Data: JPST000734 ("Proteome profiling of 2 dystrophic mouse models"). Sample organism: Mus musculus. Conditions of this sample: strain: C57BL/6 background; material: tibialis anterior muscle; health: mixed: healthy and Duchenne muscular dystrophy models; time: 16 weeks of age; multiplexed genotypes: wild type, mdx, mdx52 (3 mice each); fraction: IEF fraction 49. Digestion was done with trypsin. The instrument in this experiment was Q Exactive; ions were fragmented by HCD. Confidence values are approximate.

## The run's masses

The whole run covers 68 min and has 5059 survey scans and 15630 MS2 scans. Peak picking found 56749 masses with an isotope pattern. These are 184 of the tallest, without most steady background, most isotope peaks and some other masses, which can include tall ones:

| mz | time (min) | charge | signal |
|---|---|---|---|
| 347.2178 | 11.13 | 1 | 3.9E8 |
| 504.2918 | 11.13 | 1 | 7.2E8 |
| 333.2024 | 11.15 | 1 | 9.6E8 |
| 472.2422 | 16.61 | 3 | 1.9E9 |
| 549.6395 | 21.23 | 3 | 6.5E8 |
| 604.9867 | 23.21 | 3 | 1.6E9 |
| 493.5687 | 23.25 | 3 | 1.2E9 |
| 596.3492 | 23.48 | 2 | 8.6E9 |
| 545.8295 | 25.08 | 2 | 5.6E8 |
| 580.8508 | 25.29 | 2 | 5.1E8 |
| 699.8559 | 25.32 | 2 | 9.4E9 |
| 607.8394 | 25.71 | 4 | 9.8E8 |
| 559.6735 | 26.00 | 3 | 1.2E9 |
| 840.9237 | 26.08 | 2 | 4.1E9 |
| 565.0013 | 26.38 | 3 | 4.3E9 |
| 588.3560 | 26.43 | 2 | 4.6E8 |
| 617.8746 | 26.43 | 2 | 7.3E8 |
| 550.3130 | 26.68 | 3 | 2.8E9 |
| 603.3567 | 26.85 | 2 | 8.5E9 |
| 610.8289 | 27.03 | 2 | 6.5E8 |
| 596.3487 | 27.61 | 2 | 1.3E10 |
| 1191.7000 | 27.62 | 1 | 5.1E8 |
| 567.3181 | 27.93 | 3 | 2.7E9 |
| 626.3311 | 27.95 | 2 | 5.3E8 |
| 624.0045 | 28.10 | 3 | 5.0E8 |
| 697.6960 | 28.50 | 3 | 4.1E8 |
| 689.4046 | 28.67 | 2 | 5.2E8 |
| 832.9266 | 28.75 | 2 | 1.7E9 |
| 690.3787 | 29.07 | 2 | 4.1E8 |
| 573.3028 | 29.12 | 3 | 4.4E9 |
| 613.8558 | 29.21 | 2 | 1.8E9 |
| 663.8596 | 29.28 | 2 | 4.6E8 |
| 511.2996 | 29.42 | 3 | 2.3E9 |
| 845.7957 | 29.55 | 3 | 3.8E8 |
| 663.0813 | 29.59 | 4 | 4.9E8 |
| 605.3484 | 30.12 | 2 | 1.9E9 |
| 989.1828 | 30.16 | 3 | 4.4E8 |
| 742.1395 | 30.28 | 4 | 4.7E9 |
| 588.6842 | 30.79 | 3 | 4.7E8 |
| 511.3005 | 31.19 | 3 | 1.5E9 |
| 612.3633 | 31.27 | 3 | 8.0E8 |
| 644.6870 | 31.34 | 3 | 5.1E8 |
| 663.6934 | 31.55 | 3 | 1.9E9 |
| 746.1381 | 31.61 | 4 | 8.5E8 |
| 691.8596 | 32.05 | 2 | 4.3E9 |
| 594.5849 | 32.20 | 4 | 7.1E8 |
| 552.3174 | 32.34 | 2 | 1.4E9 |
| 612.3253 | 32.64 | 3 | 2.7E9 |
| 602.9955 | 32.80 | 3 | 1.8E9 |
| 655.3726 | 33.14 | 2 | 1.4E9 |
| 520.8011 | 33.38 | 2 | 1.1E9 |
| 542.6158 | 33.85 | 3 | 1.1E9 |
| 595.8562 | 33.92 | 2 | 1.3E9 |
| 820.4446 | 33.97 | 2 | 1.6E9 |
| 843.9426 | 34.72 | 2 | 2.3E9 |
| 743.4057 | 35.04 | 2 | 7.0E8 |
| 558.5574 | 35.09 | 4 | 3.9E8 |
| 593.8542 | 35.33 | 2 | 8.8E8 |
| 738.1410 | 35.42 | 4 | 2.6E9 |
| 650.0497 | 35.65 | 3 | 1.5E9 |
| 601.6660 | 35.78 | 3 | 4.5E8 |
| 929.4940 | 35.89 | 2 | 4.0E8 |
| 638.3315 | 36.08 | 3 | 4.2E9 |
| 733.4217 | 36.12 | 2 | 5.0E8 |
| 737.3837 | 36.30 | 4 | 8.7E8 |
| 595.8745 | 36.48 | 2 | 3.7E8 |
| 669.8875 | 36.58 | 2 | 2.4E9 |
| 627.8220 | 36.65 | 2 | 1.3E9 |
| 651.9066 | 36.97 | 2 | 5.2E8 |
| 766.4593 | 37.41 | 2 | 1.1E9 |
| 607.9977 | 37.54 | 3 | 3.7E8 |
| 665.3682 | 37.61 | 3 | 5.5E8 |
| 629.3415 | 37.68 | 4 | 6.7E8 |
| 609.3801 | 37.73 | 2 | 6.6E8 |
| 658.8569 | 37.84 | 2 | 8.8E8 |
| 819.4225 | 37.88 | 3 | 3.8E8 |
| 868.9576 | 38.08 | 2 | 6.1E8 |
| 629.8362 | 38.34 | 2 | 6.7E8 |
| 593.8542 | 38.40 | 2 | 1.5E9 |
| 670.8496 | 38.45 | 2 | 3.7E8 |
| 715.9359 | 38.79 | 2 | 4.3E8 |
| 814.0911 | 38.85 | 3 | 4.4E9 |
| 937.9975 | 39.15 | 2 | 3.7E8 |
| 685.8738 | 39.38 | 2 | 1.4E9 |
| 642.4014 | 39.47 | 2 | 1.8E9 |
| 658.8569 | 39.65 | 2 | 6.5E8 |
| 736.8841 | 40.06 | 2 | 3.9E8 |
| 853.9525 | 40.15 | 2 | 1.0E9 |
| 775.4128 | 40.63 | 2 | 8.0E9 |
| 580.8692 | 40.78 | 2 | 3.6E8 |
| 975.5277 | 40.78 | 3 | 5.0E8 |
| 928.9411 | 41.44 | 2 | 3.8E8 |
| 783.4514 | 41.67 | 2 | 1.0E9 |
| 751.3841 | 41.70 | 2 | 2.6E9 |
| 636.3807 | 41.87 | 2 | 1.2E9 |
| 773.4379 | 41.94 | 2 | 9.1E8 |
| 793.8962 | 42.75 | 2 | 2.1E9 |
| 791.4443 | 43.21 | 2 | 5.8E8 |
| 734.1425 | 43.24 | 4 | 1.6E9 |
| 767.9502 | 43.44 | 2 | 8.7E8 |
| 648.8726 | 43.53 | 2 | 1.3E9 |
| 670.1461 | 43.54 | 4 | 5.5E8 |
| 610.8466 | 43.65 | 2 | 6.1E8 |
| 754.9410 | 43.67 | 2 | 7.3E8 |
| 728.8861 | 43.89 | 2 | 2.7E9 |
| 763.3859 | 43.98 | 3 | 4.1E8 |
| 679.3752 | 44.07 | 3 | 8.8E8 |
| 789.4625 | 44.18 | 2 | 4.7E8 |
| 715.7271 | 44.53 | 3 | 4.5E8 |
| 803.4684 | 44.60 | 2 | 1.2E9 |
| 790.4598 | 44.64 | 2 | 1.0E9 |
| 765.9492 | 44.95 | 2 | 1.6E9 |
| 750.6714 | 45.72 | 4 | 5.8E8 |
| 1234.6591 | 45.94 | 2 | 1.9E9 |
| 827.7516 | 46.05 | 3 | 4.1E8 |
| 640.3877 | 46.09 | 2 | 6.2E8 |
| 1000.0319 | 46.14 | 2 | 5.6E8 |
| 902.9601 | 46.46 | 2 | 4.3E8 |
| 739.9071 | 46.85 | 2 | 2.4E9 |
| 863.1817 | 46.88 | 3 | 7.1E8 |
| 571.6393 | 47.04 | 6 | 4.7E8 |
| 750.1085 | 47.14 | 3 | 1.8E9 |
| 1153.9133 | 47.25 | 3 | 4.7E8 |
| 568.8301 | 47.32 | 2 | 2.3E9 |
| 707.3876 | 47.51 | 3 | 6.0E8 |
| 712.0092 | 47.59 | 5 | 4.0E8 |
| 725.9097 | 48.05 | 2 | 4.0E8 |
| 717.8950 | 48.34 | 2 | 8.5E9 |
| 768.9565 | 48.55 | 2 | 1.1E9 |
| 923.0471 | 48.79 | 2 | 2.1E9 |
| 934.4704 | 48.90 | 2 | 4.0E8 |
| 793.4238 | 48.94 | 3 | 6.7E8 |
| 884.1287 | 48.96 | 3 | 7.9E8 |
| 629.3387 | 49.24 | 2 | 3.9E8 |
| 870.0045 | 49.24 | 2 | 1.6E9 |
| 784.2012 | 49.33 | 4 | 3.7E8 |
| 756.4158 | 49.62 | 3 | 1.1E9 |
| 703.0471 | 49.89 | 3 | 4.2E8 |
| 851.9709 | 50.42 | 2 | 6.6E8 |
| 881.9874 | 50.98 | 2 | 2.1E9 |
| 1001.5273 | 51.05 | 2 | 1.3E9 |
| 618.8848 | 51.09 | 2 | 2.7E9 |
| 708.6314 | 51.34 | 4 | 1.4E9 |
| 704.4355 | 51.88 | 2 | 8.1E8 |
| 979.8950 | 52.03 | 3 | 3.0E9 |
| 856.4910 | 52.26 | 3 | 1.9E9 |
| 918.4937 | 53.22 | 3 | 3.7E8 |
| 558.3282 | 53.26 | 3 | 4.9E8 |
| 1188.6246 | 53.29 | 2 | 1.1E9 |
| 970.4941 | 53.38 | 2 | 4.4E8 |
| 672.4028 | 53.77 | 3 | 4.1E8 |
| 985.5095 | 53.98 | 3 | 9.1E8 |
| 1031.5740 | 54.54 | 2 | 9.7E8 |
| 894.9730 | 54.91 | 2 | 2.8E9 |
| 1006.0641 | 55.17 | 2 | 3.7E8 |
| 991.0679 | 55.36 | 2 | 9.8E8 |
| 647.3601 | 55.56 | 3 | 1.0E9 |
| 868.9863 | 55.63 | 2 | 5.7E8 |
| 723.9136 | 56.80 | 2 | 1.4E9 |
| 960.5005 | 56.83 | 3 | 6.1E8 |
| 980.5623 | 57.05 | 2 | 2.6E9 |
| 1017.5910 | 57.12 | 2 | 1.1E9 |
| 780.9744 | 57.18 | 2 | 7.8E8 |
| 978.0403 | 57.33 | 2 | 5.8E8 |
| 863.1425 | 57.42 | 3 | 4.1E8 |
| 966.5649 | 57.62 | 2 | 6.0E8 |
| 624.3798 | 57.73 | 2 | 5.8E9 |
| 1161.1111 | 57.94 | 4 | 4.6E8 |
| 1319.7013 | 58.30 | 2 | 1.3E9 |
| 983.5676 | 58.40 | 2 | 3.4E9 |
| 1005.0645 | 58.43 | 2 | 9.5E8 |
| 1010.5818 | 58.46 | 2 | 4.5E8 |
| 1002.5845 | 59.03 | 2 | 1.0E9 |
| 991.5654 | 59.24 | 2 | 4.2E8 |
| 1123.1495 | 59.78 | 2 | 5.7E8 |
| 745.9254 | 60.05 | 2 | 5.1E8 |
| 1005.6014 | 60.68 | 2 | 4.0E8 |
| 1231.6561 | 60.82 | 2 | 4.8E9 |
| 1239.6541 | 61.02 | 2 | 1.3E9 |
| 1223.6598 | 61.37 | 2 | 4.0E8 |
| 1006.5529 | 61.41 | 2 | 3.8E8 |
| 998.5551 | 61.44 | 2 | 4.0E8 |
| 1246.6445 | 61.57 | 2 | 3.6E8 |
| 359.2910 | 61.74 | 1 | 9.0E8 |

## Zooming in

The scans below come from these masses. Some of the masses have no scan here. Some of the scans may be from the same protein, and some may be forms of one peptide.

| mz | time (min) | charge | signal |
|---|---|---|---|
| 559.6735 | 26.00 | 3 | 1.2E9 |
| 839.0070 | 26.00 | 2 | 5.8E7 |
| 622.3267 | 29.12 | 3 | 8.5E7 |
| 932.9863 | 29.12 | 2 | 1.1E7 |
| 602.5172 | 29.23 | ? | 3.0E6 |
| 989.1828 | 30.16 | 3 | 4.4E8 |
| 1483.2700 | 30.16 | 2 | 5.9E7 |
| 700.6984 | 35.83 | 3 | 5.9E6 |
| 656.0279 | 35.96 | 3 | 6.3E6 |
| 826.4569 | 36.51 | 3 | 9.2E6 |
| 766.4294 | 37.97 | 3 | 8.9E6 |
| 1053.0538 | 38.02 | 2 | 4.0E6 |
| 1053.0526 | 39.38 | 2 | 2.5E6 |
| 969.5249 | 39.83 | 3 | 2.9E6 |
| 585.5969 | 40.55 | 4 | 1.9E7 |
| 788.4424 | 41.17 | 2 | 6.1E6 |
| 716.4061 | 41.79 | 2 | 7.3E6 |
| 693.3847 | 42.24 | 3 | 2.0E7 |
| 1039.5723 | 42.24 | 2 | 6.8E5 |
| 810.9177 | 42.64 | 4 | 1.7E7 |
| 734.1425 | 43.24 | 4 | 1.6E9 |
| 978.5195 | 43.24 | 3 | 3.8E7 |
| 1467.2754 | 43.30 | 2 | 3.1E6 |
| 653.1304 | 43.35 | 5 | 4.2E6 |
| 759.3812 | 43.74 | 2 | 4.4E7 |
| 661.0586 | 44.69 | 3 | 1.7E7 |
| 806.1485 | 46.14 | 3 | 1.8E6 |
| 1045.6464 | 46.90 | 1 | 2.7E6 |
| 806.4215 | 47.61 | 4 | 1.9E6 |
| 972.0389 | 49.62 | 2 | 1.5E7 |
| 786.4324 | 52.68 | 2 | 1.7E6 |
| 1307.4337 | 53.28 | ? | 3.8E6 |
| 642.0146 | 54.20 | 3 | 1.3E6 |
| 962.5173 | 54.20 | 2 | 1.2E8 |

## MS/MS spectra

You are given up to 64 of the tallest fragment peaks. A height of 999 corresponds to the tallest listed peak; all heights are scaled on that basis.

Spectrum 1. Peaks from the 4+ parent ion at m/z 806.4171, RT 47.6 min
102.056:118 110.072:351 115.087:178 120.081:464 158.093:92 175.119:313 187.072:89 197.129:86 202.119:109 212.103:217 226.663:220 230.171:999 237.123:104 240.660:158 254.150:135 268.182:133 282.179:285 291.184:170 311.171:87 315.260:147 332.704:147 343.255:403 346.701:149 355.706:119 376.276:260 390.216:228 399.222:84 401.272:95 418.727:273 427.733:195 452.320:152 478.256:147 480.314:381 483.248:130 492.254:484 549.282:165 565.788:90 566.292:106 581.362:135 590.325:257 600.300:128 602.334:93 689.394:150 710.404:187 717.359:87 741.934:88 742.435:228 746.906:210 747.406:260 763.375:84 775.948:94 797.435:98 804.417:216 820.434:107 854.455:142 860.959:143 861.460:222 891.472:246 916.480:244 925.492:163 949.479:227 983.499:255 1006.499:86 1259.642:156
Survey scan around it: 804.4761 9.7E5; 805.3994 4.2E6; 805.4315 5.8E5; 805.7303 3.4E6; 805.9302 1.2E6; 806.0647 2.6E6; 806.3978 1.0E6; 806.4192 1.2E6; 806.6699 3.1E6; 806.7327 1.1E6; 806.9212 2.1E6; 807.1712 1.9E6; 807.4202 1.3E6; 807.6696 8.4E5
Top hit: (tmt)-LHTESGEFSRQ(deam)LDEK(tmt)DAMVSQLSR
How sure: 80%
Alternative assignments: (tmt)-LHTESGEFSRQLDEK(tmt)DAMVSQLSR isolated at M+1 (prob. 10%)
Interpreted peaks under the best match:
mz,ion
175.119,y1
590.325,y5
689.394,y6
820.434,y7
891.472,y8
1006.499,y9
746.906,y11++
804.417,y12++
860.959,y13++
343.255,b1
480.314,b2
240.660,b2++
581.362,b3
291.184,b3++
710.404,b4
355.706,b4++
797.435,b5
399.222,b5++
854.455,b6
427.733,b6++
983.499,b7
492.254,b7++
565.788,b8++
158.093,y1-NH3
916.480,y14-H2O++
282.179,b3-H2O++
346.701,b4-H2O++
390.216,b5-H2O++
418.727,b6-H2O++
483.248,b7-H2O++
600.300,b9-H2O++
315.260,a1
452.320,a2
187.072,int(GE)
602.334,int(DEK(tmt))
717.359,int(DEK(tmt)D)
102.056,imm. E
110.072,imm. H
120.081,imm. F
230.171,intact tag
566.292,b8++ 13C
747.406,y11++ 13C
861.460,y13++ 13C

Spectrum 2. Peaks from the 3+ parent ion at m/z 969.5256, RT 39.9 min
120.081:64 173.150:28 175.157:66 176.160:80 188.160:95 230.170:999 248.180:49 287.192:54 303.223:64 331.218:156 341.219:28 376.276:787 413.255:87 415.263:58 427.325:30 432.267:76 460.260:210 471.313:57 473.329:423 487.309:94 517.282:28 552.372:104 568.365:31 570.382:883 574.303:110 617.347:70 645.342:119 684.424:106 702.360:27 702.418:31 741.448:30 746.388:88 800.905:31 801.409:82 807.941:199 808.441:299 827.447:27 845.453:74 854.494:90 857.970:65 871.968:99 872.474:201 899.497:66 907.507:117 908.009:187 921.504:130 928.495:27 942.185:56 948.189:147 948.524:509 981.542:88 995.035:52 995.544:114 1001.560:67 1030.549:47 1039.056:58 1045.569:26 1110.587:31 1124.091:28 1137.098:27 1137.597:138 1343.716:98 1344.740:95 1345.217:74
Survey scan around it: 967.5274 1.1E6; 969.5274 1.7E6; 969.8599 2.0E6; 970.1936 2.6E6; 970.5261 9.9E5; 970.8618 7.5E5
Top hit: (tmt)-TEGGATVTVK(tmt)DD(-h2o)QVFSM(ox)NPPK(tmt)
How sure: 45%
Alternative assignments: (tmt)-TEGGATVTVK(tmt)D(-h2o)DQVFSM(ox)NPPK(tmt) (prob. 45%)
Interpreted peaks under the best match:
mz,ion
376.276,y1
473.329,y2
570.382,y3
684.424,y4
331.218,b1
460.260,b2
517.282,b3
574.303,b4
645.342,b5
746.388,b6
845.453,b7
1045.569,b9
807.941,b12++
871.968,b13++
921.504,b14++
995.035,b15++
552.372,y3-H2O
854.494,y6-CH4SO
1001.560,y7-CH4SO
827.447,b7-H2O
928.495,b8-H2O
303.223,a1
432.267,a2
617.347,a5
948.189,p-CH4SO+++
120.081,imm. F
230.170,intact tag
808.441,b12++ 13C
872.474,b13++ 13C
995.544,b15++ 13C

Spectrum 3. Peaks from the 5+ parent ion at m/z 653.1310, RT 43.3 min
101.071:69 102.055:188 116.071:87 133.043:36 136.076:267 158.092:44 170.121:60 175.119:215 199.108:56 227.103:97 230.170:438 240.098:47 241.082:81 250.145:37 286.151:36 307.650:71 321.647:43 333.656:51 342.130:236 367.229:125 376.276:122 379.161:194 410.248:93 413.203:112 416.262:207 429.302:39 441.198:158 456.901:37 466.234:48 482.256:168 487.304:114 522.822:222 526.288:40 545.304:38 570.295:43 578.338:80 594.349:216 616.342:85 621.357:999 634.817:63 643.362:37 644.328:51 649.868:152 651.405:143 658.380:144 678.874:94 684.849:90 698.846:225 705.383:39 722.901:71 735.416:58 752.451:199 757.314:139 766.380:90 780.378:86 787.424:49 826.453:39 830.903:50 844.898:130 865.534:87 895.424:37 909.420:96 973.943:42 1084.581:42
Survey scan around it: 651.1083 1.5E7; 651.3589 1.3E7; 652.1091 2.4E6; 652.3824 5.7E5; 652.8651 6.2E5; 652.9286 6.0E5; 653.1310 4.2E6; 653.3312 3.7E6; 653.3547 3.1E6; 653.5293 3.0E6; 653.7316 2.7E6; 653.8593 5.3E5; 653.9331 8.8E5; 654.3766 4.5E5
Top hit: (tmt)-HDC(cam)DLLREQYEEEQE(me)AK(tmt)AELQR
How sure: 85%
Alternative assignments: none
Interpreted peaks:
mz,ion
175.119,y1
416.262,y3
545.304,y4
616.342,y5
487.304,y6++
522.822,y7++
594.349,y8++
658.380,y9++
722.901,y10++
787.424,y11++
367.229,b1
482.256,b2
321.647,b3++
757.314,b4
379.161,b4++
570.295,b7++
634.817,b8++
698.846,b9++
466.234,b9+++
780.378,b10++
844.898,b11++
909.420,b12++
973.943,b13++
158.092,y1-NH3
286.151,y2-NH3
649.868,y9-NH3++
429.302,int(AK(tmt))
101.071,imm. Q
102.055,imm. E
133.043,imm. C(cam)
136.076,imm. Y
230.170,intact tag

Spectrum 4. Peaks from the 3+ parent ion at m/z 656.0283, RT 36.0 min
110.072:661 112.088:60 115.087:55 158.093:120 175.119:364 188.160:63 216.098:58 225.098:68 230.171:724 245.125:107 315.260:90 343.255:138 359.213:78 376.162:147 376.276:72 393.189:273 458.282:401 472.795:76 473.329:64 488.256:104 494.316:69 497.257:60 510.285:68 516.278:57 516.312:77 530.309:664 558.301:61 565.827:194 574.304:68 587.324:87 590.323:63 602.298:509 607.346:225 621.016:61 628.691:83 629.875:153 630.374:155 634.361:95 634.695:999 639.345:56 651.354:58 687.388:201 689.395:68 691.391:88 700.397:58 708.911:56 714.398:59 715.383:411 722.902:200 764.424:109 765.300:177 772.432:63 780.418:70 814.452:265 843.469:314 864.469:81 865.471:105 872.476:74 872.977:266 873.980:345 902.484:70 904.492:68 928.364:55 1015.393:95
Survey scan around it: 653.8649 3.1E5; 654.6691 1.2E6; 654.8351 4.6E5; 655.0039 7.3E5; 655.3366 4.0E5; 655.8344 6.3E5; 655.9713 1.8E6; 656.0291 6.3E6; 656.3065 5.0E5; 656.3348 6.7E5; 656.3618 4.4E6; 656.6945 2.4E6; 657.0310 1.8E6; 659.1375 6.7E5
Top hit: (tmt)-LDEK(tmt)DAM(ox)VSQLSR
How sure: 99%
Alternative assignments: none
Interpreted peaks:
mz,ion
175.119,y1
590.323,y5
689.395,y6
343.255,b1
458.282,b2
587.324,b3
472.795,b4++
530.309,b5++
565.827,b6++
639.345,b7++
158.093,y1-NH3
245.125,y2-NH3
772.432,y7-CH4SO
843.469,y8-CH4SO
315.260,a1
634.695,p-CH4SO+++
112.088,imm. R-NH3
230.171,intact tag

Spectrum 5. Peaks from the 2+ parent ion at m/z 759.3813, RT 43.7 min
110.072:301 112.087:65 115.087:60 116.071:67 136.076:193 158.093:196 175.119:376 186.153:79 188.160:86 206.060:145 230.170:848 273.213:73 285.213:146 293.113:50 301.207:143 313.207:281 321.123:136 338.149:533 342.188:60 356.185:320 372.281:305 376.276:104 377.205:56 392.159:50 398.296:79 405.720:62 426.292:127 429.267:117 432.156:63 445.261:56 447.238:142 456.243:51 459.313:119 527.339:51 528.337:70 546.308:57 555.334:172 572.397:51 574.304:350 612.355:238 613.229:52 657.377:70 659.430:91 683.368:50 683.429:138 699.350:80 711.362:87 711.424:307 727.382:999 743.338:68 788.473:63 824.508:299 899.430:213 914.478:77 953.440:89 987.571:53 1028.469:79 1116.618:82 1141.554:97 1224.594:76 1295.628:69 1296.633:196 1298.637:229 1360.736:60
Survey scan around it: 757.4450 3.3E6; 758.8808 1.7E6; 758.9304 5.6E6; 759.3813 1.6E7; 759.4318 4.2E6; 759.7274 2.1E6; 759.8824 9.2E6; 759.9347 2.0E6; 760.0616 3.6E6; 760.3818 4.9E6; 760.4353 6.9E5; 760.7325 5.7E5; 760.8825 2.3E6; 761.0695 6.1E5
Top hit: (tmt)-M(ox)IEGVLYEM(diox)R
How sure: 90%
Alternative assignments: none
Interpreted peaks:
mz,ion
175.119,y1
338.149,y2
743.338,y5
899.430,y7
1028.469,y8
1141.554,y9
377.205,b1
158.093,y1-NH3
321.123,y2-NH3
613.229,y4-NH3
426.292,b2-CH4SO
555.334,b3-CH4SO
612.355,b4-CH4SO
711.424,b5-CH4SO
824.508,b6-CH4SO
987.571,b7-CH4SO
1116.618,b8-CH4SO
727.382,p-CH4SO++
112.087,imm. R-NH3
136.076,imm. Y
230.170,intact tag

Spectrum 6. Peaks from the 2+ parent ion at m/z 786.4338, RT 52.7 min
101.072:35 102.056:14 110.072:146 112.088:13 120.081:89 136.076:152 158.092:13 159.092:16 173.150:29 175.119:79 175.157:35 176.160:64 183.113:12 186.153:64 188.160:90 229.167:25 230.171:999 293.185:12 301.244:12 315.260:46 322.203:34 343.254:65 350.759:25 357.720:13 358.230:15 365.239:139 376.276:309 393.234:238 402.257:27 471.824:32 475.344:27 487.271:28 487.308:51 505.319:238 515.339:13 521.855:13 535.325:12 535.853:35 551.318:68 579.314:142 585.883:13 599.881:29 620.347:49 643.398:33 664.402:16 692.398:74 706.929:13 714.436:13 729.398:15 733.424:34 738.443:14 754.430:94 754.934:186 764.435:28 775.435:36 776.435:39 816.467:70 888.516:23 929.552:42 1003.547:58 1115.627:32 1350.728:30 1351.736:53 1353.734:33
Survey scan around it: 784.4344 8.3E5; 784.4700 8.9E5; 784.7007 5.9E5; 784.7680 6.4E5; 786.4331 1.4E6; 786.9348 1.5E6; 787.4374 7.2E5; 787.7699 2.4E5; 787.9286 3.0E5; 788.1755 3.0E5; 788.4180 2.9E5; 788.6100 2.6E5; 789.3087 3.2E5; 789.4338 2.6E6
Top hit: (tmt)-YWLM(ox)LDEK(tmt)
How sure: 99%
Alternative assignments: none
Interpreted peaks:
mz,ion
376.276,y1
505.319,y2
620.347,y3
733.424,y4
393.234,b1
579.314,b2
692.398,b3
487.308,y2-H2O
816.467,y5-CH4SO
929.552,y6-CH4SO
1115.627,y7-CH4SO
775.435,b4-CH4SO
888.516,b5-CH4SO
1003.547,b6-CH4SO
365.239,a1
551.318,a2
664.402,a3
754.430,p-CH4SO++
102.056,imm. E
136.076,imm. Y
159.092,imm. W
230.171,intact tag

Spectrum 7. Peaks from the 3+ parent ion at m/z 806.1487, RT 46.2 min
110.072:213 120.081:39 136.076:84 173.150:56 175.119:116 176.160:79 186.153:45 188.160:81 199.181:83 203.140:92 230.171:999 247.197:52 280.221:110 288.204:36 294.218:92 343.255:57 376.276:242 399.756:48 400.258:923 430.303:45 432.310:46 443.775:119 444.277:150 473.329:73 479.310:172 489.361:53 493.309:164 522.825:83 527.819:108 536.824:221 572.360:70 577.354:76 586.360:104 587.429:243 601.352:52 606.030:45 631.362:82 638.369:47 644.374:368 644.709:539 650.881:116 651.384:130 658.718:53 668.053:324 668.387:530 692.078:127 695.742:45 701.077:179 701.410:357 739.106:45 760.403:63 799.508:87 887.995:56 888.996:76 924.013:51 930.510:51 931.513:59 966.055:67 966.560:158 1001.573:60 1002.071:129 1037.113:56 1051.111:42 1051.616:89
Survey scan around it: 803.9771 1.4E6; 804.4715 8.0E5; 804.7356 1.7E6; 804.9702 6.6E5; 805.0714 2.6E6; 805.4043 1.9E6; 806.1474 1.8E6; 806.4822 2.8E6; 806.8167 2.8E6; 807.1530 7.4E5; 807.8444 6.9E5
Top hit: (tmt)-K(tmt)PDSVSVETGK(tmt)DAVILA
How sure: 99%
Alternative assignments: none
Interpreted peaks:
mz,ion
203.140,y2
601.352,y6
587.429,b1
294.218,b1++
799.508,b3
400.258,b3++
443.775,b4++
493.309,b5++
536.824,b6++
586.360,b7++
650.881,b8++
701.410,b9++
966.055,b12++
1001.573,b13++
1051.111,b14++
527.819,b6-H2O++
577.354,b7-H2O++
631.362,int(TGK(tmt)D)
230.171,intact tag
651.384,b8++ 13C
1002.071,b13++ 13C
1051.616,b14++ 13C

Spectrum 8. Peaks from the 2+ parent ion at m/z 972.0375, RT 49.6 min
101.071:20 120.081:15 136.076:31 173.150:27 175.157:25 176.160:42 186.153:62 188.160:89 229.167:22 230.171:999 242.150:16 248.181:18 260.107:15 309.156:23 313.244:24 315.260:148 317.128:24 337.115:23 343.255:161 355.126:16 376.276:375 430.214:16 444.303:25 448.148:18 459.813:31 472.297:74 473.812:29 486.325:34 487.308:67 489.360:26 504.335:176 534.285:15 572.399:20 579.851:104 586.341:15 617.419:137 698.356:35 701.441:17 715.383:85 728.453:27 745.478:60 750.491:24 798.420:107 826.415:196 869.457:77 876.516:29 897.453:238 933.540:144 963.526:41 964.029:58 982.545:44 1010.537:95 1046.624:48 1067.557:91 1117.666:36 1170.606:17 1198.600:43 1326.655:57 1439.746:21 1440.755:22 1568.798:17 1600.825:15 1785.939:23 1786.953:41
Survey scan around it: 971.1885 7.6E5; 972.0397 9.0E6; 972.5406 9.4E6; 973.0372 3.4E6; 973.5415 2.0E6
Top hit: (tmt)-IED(-h2o)EQALGMQLQK(tmt)
How sure: 75%
Alternative assignments: (tmt)-IEDE(-h2o)QALGMQLQK(tmt) (prob. 10%)
Interpreted peaks under the best match:
mz,ion
376.276,y1
504.335,y2
617.419,y3
745.478,y4
876.516,y5
933.540,y6
1046.624,y7
1117.666,y8
1600.825,y12
343.255,b1
472.297,b2
698.356,b4
826.415,b5
897.453,b6
1010.537,b7
1067.557,b8
1198.600,b9
1326.655,b10
1439.746,b11
486.325,y2-H2O
487.308,y2-NH3
728.453,y4-NH3
315.260,a1
444.303,a2
798.420,a5
869.457,a6
982.545,a7
1170.606,a9
963.526,p-NH3++
242.150,int(QL)
260.107,int(MQ)
317.128,int(GMQ)
337.115,int(D(-h2o)EQ-H2O)
355.126,int(D(-h2o)EQ)
430.214,int(LGMQ)
101.071,imm. Q
230.171,intact tag
964.029,p-NH3++ 13C
1440.755,b11 13C

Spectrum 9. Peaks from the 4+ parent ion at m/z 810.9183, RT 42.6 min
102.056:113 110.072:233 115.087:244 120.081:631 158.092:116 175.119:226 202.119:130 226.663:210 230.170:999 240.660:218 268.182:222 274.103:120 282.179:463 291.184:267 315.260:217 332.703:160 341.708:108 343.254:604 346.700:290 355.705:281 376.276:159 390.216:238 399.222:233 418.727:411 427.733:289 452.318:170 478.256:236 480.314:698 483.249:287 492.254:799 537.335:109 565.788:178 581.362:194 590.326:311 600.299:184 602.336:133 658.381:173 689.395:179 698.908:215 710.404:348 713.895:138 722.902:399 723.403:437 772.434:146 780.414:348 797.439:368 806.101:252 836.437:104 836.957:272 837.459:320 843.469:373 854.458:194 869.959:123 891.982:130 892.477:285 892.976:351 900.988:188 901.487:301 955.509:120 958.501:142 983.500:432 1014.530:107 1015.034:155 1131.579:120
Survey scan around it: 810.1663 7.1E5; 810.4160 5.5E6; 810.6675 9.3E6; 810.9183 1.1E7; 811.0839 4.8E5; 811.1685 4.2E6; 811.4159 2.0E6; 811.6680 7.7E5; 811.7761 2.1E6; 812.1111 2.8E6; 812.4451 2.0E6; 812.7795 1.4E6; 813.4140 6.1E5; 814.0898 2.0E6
Top hit: (tmt)-LHTESGEFSRQ(deam)LDEK(tmt)DAM(ox)VSQLSR isolated at M+2
How sure: 75%
Alternative assignments: (tmt)-LHTESGEFSRQLDEK(tmt)DAM(ox)VSQLSR isolated at M+3 (prob. 10%)
Interpreted peaks under the best match:
mz,ion
175.119,y1
590.326,y5
689.395,y6
836.437,y7
343.254,b1
480.314,b2
240.660,b2++
581.362,b3
291.184,b3++
710.404,b4
355.705,b4++
797.439,b5
399.222,b5++
854.458,b6
427.733,b6++
983.500,b7
492.254,b7++
565.788,b8++
158.092,y1-NH3
772.434,y7-CH4SO
843.469,y8-CH4SO
958.501,y9-CH4SO
282.179,b3-H2O++
346.700,b4-H2O++
390.216,b5-H2O++
418.727,b6-H2O++
483.249,b7-H2O++
600.299,b9-H2O++
315.260,a1
452.318,a2
955.509,a7
274.103,int(ESG)
602.336,int(DEK(tmt))
102.056,imm. E
110.072,imm. H
120.081,imm. F
230.170,intact tag

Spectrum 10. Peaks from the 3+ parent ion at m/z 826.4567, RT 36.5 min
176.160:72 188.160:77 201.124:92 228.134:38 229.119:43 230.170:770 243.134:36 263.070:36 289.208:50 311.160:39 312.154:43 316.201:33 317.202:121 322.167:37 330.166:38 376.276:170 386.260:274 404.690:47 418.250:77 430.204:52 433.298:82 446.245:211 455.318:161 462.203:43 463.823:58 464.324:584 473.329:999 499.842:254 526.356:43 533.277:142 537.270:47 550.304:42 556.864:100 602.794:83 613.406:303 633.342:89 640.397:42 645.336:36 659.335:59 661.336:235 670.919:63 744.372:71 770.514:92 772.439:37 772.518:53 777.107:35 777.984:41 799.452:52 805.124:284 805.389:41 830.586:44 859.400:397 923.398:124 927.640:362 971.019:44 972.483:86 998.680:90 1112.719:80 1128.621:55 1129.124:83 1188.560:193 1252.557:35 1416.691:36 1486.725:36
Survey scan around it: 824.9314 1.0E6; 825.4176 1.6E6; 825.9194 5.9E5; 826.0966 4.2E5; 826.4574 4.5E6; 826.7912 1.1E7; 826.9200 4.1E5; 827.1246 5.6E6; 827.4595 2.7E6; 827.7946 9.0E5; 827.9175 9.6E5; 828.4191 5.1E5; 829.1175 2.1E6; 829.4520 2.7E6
Top hit: (tmt)-SESQM(ox)DITDINAPK(tmt)PK(tmt)
How sure: 99%
Alternative assignments: none
Interpreted peaks:
mz,ion
376.276,y1
473.329,y2
830.586,y3
927.640,y4
464.324,y4++
998.680,y5
499.842,y5++
1112.719,y6
556.864,y6++
613.406,y7++
670.919,y8++
777.984,y10++
317.202,b1
446.245,b2
533.277,b3
661.336,b4
923.398,b6
1252.557,b9
455.318,y2-H2O
744.372,b5-CH4SO
859.400,b6-CH4SO
972.483,b7-CH4SO
1188.560,b9-CH4SO
1486.725,b12-CH4SO
289.208,a1
418.250,a2
633.342,a4
805.124,p-CH4SO+++
201.124,int(DI-CO)
228.134,int(IN)
229.119,int(DI)
263.070,int(M(ox)D)
312.154,int(DIT-H2O)
330.166,int(DIT)
526.356,int(APK(tmt))
640.397,int(NAPK(tmt))
230.170,intact tag

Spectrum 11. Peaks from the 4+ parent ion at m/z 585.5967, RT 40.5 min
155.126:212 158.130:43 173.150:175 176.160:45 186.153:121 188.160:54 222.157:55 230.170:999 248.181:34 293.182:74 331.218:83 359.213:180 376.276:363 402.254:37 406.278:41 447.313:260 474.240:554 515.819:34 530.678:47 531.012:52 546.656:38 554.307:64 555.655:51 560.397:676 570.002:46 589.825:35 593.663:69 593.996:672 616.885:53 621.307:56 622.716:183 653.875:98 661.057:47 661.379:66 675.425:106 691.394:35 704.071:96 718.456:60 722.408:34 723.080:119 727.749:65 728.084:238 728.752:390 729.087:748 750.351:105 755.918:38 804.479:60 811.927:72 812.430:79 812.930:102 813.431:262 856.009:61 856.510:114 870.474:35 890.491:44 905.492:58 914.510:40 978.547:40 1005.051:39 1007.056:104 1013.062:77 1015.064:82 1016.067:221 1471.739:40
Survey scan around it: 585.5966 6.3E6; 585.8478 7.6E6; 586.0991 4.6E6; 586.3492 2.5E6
Top hit: (tmt)-EDFEK(tmt)AK(tmt)EDLAK(tmt)
How sure: 99%
Alternative assignments: none
Interpreted peaks:
mz,ion
376.276,y1
447.313,y2
560.397,y3
675.425,y4
616.885,y7++
530.678,y8+++
622.716,y10+++
661.057,y11+++
359.213,b1
474.240,b2
621.307,b3
750.351,b4
554.307,b5++
589.825,b6++
555.655,b8+++
890.491,b9++
593.996,b9+++
331.218,a1
230.170,intact tag
531.012,y8+++ 13C

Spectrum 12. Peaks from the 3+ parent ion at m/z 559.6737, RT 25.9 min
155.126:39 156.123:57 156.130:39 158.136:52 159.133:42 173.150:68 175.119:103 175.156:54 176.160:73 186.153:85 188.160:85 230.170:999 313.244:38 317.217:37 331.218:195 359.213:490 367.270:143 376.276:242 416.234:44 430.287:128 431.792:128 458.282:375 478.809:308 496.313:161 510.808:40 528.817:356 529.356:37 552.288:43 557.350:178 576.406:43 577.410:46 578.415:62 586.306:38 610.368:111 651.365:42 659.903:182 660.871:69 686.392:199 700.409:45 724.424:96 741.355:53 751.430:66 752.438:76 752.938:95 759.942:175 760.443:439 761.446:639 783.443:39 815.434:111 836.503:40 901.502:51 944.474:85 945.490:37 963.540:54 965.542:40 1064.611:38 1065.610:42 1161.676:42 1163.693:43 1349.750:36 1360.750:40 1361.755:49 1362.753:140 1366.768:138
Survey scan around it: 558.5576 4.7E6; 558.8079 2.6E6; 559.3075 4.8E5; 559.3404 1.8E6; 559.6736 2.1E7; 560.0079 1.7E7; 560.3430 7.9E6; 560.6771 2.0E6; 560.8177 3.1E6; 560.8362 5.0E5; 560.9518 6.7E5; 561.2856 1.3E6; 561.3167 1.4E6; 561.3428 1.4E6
Top hit: (tmt)-EVVEEEK(tmt)K(tmt)
How sure: 99%
Alternative assignments: none
Interpreted peaks:
mz,ion
376.276,y1
367.270,y2++
431.792,y3++
496.313,y4++
610.368,y6++
659.903,y7++
359.213,b1
458.282,b2
557.350,b3
686.392,b4
815.434,b5
944.474,b6
651.365,b7++
331.218,a1
430.287,a2
529.356,a3
230.170,intact tag

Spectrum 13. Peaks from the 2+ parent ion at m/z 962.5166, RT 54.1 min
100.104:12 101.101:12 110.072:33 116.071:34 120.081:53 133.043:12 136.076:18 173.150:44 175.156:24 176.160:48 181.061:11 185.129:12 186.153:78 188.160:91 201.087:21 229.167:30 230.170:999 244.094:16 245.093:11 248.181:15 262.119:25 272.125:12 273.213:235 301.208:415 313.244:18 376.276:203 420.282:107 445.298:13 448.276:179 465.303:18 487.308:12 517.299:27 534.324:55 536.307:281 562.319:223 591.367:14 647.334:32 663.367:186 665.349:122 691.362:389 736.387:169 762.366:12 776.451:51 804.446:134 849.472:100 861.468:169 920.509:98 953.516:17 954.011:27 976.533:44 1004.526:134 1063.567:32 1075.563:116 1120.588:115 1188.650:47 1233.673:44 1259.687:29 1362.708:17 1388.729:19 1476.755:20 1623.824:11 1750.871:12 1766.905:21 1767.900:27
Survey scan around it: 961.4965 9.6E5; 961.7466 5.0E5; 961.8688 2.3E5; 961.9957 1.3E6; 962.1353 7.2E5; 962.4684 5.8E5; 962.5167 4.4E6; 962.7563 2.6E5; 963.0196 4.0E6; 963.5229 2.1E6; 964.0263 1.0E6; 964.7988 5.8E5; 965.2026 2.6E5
Top hit: (tmt)-AFNELGE(me)ALAEC(cam)K(tmt)
How sure: 90%
Alternative assignments: none
Interpreted peaks:
mz,ion
376.276,y1
536.307,y2
665.349,y3
736.387,y4
849.472,y5
920.509,y6
1063.567,y7
1120.588,y8
1233.673,y9
1362.708,y10
1476.755,y11
1623.824,y12
301.208,b1
448.276,b2
562.319,b3
691.362,b4
804.446,b5
861.468,b6
1004.526,b7
1075.563,b8
1188.650,b9
1259.687,b10
1388.729,b11
647.334,y3-H2O
273.213,a1
420.282,a2
534.324,a3
663.367,a4
776.451,a5
976.533,a7
953.516,p-H2O++
954.011,p-NH3++
185.129,int(AL)
201.087,int(GE(me))
244.094,int(NE)
262.119,int(FN)
272.125,int(GE(me)A)
120.081,imm. F
133.043,imm. C(cam)
230.170,intact tag

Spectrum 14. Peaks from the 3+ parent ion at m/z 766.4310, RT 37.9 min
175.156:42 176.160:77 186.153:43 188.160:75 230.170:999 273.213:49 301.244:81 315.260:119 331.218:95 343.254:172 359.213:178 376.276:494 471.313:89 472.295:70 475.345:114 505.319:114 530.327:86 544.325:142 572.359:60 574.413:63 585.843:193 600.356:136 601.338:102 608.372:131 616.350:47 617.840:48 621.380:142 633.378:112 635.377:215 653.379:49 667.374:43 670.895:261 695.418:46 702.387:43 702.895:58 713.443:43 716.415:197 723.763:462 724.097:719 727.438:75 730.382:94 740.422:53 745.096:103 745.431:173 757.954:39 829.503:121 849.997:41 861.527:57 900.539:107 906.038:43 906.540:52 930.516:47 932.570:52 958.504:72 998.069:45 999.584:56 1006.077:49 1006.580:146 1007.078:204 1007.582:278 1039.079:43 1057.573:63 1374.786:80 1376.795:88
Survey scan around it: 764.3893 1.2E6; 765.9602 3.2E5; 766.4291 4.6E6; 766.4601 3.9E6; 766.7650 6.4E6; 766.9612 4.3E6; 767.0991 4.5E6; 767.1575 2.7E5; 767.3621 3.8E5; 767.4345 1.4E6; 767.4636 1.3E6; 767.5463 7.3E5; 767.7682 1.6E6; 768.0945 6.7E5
Top hit: (tmt)-ELEEK(tmt)M(ox)VALM(ox)QEK(tmt)
How sure: 99%
Alternative assignments: none
Interpreted peaks:
mz,ion
376.276,y1
505.319,y2
633.378,y3
359.213,b1
472.295,b2
601.338,b3
730.382,b4
544.325,b5++
617.840,b6++
667.374,b7++
702.895,b8++
616.350,y3-NH3
716.415,y4-CH4SO
829.503,y5-CH4SO
900.539,y6-CH4SO
331.218,a1
702.387,a4
745.096,p-CH4SO+++
230.170,intact tag
745.431,p-CH4SO+++ 13C

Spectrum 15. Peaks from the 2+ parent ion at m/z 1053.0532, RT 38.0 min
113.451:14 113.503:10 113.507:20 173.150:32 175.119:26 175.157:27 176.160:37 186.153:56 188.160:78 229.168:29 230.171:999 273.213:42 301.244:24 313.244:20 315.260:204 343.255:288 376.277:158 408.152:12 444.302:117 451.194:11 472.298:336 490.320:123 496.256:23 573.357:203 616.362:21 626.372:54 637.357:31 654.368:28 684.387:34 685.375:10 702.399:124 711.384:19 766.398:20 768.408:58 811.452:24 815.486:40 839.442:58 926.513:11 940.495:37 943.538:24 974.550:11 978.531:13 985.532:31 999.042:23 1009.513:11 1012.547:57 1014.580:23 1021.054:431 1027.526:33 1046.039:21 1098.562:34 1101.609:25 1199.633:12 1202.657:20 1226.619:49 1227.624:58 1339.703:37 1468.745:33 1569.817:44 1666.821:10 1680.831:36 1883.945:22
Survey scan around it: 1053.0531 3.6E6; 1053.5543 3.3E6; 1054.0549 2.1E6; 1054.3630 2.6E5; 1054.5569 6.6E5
Top hit: (tmt)-LEE(-h2o)AGGATSAQIEM(ox)NK(tmt)
How sure: 85%
Alternative assignments: none
Interpreted peaks:
mz,ion
376.277,y1
490.320,y2
637.357,y3
766.398,y4
343.255,b1
472.298,b2
654.368,b4
711.384,b5
768.408,b6
839.442,b7
940.495,b8
1027.526,b9
1098.562,b10
1226.619,b11
1339.703,b12
1468.745,b13
573.357,y3-CH4SO
702.399,y4-CH4SO
815.486,y5-CH4SO
943.538,y6-CH4SO
1014.580,y7-CH4SO
1101.609,y8-CH4SO
1202.657,y9-CH4SO
1569.817,y14-CH4SO
1009.513,b9-H2O
315.260,a1
444.302,a2
626.372,a4
811.452,a7
1021.054,p-CH4SO++
230.171,intact tag
1227.624,b11 13C

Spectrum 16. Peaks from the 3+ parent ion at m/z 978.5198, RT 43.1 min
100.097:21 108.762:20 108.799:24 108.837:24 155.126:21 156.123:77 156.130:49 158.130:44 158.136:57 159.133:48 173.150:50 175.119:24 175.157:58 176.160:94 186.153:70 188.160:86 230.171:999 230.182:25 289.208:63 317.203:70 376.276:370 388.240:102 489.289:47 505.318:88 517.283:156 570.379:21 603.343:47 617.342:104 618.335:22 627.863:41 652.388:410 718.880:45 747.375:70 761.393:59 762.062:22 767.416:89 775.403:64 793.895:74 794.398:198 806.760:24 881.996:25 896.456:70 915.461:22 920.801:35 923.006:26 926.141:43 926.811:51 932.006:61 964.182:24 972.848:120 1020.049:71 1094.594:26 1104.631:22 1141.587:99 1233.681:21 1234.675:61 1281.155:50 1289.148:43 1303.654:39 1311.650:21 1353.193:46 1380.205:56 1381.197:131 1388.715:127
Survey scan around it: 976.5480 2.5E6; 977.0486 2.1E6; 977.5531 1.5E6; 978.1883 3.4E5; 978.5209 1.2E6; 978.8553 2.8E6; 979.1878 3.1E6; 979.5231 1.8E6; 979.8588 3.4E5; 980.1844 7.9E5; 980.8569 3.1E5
Top hit: (tmt)-SAETEK(tmt)EMANMK(tmt)EDFEK(tmt)
How sure: 99%
Alternative assignments: none
Interpreted peaks:
mz,ion
376.276,y1
505.318,y2
652.388,y3
767.416,y4
896.456,y5
915.461,y11++
317.203,b1
388.240,b2
517.283,b3
618.335,b4
747.375,b5
1104.631,b6
1233.681,b7
617.342,b7++
775.403,b10++
1141.587,b14++
289.208,a1
489.289,a3
972.848,p-NH3+++
230.171,intact tag

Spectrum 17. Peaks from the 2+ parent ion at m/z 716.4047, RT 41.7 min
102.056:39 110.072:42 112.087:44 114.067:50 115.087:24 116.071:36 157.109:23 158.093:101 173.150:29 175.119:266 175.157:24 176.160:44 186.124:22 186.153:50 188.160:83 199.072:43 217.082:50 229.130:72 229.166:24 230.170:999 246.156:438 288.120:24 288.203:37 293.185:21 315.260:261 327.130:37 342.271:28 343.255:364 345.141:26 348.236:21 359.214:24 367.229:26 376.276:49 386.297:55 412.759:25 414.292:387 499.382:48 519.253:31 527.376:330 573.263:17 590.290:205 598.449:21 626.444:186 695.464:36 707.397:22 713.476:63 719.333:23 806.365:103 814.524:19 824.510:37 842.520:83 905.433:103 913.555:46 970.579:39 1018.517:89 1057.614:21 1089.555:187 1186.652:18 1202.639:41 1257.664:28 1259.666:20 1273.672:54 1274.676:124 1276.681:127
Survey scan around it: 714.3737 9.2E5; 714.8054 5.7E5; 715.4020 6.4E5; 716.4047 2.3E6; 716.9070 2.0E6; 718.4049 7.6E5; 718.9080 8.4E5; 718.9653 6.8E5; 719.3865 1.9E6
Top hit: (tmt)-IALVSEAGSEAR
How sure: 99%
Alternative assignments: none
Interpreted peaks:
mz,ion
175.119,y1
246.156,y2
519.253,y5
590.290,y6
719.333,y7
806.365,y8
905.433,y9
1018.517,y10
1089.555,y11
343.255,b1
414.292,b2
527.376,b3
626.444,b4
713.476,b5
842.520,b6
913.555,b7
970.579,b8
1057.614,b9
1186.652,b10
157.109,y1-H2O
158.093,y1-NH3
229.130,y2-NH3
573.263,y6-NH3
695.464,b5-H2O
824.510,b6-H2O
315.260,a1
386.297,a2
499.382,a3
598.449,a4
814.524,a6
707.397,p-H2O++
199.072,int(SE-H2O)
217.082,int(SE)
288.120,int(SEA)
345.141,int(SEAG)
102.056,imm. E
112.087,imm. R-NH3
230.170,intact tag

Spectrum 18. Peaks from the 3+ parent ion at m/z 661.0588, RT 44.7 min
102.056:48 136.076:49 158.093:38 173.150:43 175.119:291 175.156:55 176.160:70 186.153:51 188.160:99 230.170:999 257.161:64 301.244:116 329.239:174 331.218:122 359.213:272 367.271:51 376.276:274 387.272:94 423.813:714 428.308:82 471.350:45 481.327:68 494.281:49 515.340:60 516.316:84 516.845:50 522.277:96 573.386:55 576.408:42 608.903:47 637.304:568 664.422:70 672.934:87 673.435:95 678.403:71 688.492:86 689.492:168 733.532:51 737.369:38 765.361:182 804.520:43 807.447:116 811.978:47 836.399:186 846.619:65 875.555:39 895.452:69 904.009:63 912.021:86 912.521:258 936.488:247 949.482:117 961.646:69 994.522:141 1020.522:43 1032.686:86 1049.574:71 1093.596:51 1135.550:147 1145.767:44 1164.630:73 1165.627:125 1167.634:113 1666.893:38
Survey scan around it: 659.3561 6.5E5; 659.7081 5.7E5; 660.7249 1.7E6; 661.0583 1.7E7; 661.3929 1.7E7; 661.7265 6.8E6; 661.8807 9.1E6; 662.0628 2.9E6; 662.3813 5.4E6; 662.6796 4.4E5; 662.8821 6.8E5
Top hit: (tmt)-EYDQALADLK(tmt)K(tmt)
How sure: 99%
Alternative assignments: none
Interpreted peaks:
mz,ion
376.276,y1
733.532,y2
367.271,y2++
846.619,y3
423.813,y3++
961.646,y4
481.327,y4++
1032.686,y5
516.845,y5++
1145.767,y6
573.386,y6++
608.903,y7++
672.934,y8++
811.978,y10++
359.213,b1
522.277,b2
637.304,b3
765.361,b4
836.399,b5
949.482,b6
1020.522,b7
1135.550,b8
664.422,y8-NH3++
331.218,a1
494.281,a2
737.369,a4
471.350,int(LK(tmt))
102.056,imm. E
136.076,imm. Y
230.170,intact tag
673.435,y8++ 13C

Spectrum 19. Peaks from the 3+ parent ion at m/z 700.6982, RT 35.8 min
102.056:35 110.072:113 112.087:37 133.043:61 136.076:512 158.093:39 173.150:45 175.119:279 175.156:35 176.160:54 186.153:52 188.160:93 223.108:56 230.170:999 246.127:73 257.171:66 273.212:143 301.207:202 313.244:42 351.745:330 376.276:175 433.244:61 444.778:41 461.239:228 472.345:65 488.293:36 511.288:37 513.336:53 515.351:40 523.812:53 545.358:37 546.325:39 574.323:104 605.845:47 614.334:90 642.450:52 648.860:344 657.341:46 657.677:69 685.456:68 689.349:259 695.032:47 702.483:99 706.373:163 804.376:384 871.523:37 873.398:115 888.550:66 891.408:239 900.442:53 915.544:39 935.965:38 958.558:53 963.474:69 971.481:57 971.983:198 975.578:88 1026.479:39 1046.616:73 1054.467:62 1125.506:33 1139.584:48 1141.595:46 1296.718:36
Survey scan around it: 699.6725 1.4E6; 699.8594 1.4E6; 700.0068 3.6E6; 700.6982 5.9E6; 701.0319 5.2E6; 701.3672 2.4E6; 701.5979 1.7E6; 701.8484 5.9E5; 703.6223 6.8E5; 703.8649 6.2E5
Top hit: (tmt)-AC(cam)LDDSYASGEGLK(tmt)R
How sure: 99%
Alternative assignments: none
Interpreted peaks:
mz,ion
175.119,y1
702.483,y4
351.745,y4++
888.550,y6
444.778,y6++
975.578,y7
488.293,y7++
1046.616,y8
523.812,y8++
1296.718,y10
648.860,y10++
706.373,y11++
900.442,y14++
301.207,b1
461.239,b2
574.323,b3
689.349,b4
804.376,b5
891.408,b6
1054.467,b7
1125.506,b8
158.093,y1-NH3
515.351,y2-NH3
685.456,y4-NH3
871.523,y6-NH3
958.558,y7-NH3
873.398,b6-H2O
273.212,a1
433.244,a2
546.325,a3
1026.479,a7
102.056,imm. E
112.087,imm. R-NH3
133.043,imm. C(cam)
136.076,imm. Y
230.170,intact tag

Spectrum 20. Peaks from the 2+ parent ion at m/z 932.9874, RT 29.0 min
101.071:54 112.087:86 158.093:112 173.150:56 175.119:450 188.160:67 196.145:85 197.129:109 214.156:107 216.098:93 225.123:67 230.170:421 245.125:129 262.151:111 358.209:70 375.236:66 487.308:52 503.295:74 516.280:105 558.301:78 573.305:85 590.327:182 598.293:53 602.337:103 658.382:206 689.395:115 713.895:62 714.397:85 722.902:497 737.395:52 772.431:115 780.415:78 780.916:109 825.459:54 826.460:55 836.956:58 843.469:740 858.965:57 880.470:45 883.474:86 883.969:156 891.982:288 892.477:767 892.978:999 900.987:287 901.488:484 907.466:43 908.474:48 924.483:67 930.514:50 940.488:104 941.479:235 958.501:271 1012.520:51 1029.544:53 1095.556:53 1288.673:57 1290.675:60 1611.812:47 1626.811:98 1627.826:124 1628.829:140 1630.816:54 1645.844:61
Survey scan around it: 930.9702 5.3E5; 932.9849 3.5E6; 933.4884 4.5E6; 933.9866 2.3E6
Compared with scan 4, this peptide measures about 101.10 Da lighter. The peaks in common include scan 4's y1, y5 and y6.
Top hit: QLDEK(tmt)DAM(ox)VSQLSR
How sure: 99%
Alternative assignments: none
Interpreted peaks:
mz,ion
175.119,y1
262.151,y2
375.236,y3
503.295,y4
590.327,y5
689.395,y6
907.466,y8
958.501,b6
1029.544,b7
158.093,y1-NH3
245.125,y2-NH3
358.209,y3-NH3
573.305,y5-NH3
772.431,y7-CH4SO
843.469,y8-CH4SO
225.123,b2-NH3
940.488,b6-H2O
941.479,b6-NH3
1012.520,b7-NH3
101.071,a1
214.156,a2
930.514,a6
900.987,p-CH4SO++
602.337,int(DEK(tmt))
112.087,imm. R-NH3
230.170,intact tag
901.488,p-CH4SO++ 13C
908.474,y8 13C

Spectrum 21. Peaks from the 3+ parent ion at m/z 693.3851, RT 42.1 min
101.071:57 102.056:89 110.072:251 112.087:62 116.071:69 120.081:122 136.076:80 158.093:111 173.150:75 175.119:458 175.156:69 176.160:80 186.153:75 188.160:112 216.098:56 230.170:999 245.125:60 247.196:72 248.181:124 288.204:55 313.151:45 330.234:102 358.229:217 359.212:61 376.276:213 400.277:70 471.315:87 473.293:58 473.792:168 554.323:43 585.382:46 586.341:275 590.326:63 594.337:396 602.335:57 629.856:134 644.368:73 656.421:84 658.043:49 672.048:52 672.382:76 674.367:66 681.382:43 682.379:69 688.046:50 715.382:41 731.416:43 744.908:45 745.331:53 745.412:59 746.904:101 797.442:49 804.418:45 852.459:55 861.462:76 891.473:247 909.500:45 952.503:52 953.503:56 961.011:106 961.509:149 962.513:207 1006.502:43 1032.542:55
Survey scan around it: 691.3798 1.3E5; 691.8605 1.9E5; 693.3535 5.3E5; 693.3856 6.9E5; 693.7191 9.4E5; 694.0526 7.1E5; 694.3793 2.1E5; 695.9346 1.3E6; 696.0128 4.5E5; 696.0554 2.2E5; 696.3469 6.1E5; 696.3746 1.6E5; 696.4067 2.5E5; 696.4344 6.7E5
Top hit: (tmt)-QLDEK(tmt)DAMVSQLSR
How sure: 99%
Alternative assignments: none
Interpreted peaks:
mz,ion
175.119,y1
590.326,y5
891.473,y8
1006.502,y9
682.379,y10++
746.904,y11++
804.418,y12++
358.229,b1
471.315,b2
586.341,b3
715.382,b4
594.337,b6++
629.856,b7++
744.908,b9++
852.459,b11++
158.093,y1-NH3
245.125,y2-NH3
330.234,a1
602.335,int(DEK(tmt))
101.071,imm. Q
102.056,imm. E
112.087,imm. R-NH3
230.170,intact tag
745.412,b9++ 13C

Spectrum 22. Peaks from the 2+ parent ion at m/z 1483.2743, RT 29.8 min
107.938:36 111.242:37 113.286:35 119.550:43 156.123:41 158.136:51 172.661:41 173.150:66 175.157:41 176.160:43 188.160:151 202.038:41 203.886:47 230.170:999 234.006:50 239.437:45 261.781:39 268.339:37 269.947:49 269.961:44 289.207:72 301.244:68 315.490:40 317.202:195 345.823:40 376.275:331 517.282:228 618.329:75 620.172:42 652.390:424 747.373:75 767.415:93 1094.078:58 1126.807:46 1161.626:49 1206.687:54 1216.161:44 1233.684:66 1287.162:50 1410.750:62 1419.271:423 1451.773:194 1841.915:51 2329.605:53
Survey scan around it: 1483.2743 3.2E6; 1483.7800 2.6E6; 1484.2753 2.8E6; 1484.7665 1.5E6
Compared with scan 16, the neutral mass is about 32.00 Da heavier. Shared peaks include that scan's b1, b3, b4, b5, b7, y1, y3 and y4.
Top hit: (tmt)-SAETEK(tmt)EM(ox)ANM(ox)K(tmt)EDFEK(tmt)
How sure: 99%
Alternative assignments: none
Interpreted peaks:
mz,ion
376.275,y1
652.390,y3
767.415,y4
317.202,b1
517.282,b3
618.329,b4
747.373,b5
1233.684,b7
289.207,a1
230.170,intact tag

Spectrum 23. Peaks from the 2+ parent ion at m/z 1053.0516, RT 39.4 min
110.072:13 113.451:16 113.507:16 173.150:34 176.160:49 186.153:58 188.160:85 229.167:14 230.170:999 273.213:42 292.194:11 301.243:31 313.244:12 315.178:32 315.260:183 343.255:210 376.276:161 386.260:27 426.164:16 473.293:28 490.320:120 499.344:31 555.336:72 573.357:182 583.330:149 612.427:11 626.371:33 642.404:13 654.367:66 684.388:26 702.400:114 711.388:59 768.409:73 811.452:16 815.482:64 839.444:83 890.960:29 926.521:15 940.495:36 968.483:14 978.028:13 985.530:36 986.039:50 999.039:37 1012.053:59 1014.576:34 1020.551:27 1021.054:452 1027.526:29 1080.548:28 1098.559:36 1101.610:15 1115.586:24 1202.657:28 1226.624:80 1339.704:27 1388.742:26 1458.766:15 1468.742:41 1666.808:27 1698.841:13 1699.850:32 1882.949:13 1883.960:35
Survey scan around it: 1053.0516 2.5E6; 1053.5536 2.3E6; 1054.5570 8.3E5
Top hit: (tmt)-LE(-h2o)EAGGATSAQIEM(ox)NK(tmt)
How sure: 45%
Alternative assignments: (tmt)-LEE(-h2o)AGGATSAQIEM(ox)NK(tmt) (prob. 45%)
Interpreted peaks under the best match:
mz,ion
376.276,y1
490.320,y2
343.255,b1
583.330,b3
654.367,b4
711.388,b5
768.409,b6
839.444,b7
940.495,b8
1027.526,b9
1098.559,b10
1226.624,b11
1339.704,b12
1468.742,b13
473.293,y2-NH3
573.357,y3-CH4SO
702.400,y4-CH4SO
815.482,y5-CH4SO
1014.576,y7-CH4SO
1101.610,y8-CH4SO
1202.657,y9-CH4SO
1458.766,y13-CH4SO
1698.841,y15-CH4SO
1080.548,b10-H2O
315.260,a1
555.336,a3
626.371,a4
811.452,a7
1021.054,p-CH4SO++
230.170,intact tag

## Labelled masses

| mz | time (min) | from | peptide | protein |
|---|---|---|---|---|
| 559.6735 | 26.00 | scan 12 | (tmt)-EVVEEEK(tmt)K(tmt) | Mybpc2 |
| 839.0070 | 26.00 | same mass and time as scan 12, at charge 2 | (tmt)-EVVEEEK(tmt)K(tmt) | Mybpc2 |
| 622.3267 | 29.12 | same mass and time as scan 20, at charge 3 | QLDEK(tmt)DAM(ox)VSQLSR | Myh4 |
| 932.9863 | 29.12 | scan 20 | QLDEK(tmt)DAM(ox)VSQLSR | Myh4 |
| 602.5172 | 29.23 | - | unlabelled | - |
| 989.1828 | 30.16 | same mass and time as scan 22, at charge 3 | (tmt)-SAETEK(tmt)EM(ox)ANM(ox)K(tmt)EDFEK(tmt) | Myh4 |
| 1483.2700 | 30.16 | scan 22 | (tmt)-SAETEK(tmt)EM(ox)ANM(ox)K(tmt)EDFEK(tmt) | Myh4 |
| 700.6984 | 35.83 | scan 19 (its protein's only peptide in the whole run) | (tmt)-AC(cam)LDDSYASGEGLK(tmt)R | Iqsec1 (rests on one peptide) |
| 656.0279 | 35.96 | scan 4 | (tmt)-LDEK(tmt)DAM(ox)VSQLSR | Myh4 |
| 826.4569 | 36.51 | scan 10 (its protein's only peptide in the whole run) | (tmt)-SESQM(ox)DITDINAPK(tmt)PK(tmt) | Mme (rests on one peptide) |
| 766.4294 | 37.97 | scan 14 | (tmt)-ELEEK(tmt)M(ox)VALM(ox)QEK(tmt) | Myh4 (or a close relative) |
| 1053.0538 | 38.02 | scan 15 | (tmt)-LEE(-h2o)AGGATSAQIEM(ox)NK(tmt) | Myh4 (or a close relative) |
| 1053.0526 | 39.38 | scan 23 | (tmt)-LE(-h2o)EAGGATSAQIEM(ox)NK(tmt) (site uncertain) | Myh4 (or a close relative) |
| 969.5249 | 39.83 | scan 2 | (tmt)-TEGGATVTVK(tmt)DD(-h2o)QVFSM(ox)NPPK(tmt) (site uncertain) | Myh4 |
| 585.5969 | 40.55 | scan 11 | (tmt)-EDFEK(tmt)AK(tmt)EDLAK(tmt) | Myh4 |
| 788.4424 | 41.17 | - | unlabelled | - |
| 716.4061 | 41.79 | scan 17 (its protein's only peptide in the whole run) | (tmt)-IALVSEAGSEAR | Tmem63a (rests on one peptide) |
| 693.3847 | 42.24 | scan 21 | (tmt)-QLDEK(tmt)DAMVSQLSR | Myh4 |
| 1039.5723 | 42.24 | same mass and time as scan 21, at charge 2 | (tmt)-QLDEK(tmt)DAMVSQLSR | Myh4 |
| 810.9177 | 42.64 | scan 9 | (tmt)-LHTESGEFSRQ(deam)LDEK(tmt)DAM(ox)VSQLSR isolated at M+2 (uncertain) | Myh4 |
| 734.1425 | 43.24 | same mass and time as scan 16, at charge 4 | (tmt)-SAETEK(tmt)EMANMK(tmt)EDFEK(tmt) | Myh4 |
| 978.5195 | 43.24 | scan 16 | (tmt)-SAETEK(tmt)EMANMK(tmt)EDFEK(tmt) | Myh4 |
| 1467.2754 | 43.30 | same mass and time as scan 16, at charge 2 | (tmt)-SAETEK(tmt)EMANMK(tmt)EDFEK(tmt) | Myh4 |
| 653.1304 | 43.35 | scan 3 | (tmt)-HDC(cam)DLLREQYEEEQE(me)AK(tmt)AELQR | Myh4 (or a close relative) |
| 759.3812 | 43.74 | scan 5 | (tmt)-M(ox)IEGVLYEM(diox)R | Mybpc2 |
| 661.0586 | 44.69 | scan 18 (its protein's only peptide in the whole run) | (tmt)-EYDQALADLK(tmt)K(tmt) | Ppid (rests on one peptide) |
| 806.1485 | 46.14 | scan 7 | (tmt)-K(tmt)PDSVSVETGK(tmt)DAVILA | Mybpc2 |
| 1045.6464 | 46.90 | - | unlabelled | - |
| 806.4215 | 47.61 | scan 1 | (tmt)-LHTESGEFSRQ(deam)LDEK(tmt)DAMVSQLSR (uncertain) | Myh4 |
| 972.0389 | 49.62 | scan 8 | (tmt)-IED(-h2o)EQALGMQLQK(tmt) (site uncertain) | Myh4 (or a close relative) |
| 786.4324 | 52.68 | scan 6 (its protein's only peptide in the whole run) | (tmt)-YWLM(ox)LDEK(tmt) | Ptges2 (rests on one peptide) |
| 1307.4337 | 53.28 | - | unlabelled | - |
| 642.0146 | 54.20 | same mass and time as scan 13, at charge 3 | (tmt)-AFNELGE(me)ALAEC(cam)K(tmt) | Mybpc2 |
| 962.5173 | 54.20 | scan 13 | (tmt)-AFNELGE(me)ALAEC(cam)K(tmt) | Mybpc2 |

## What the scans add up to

- Scans 1, 2, 3, 4, 8, 9, 11, 14, 15, 16, 20, 21, 22 and 23: 10 peptides of Myosin-4 (Myh4, Q5SX39). These scans cover residues 64-84, 846-869, 876-888, 1098-1110, 1154-1169, 1284-1307 and 1342-1363 of its 1939 residues. 4 of the peptides could also come from a close relative.
- Scans 5, 7, 12 and 13: 4 peptides of Myosin-binding protein C, fast-type (Mybpc2, Q5XKE0). These scans cover residues 53-69, 188-195, 698-707 and 1117-1129 of its 1136 residues.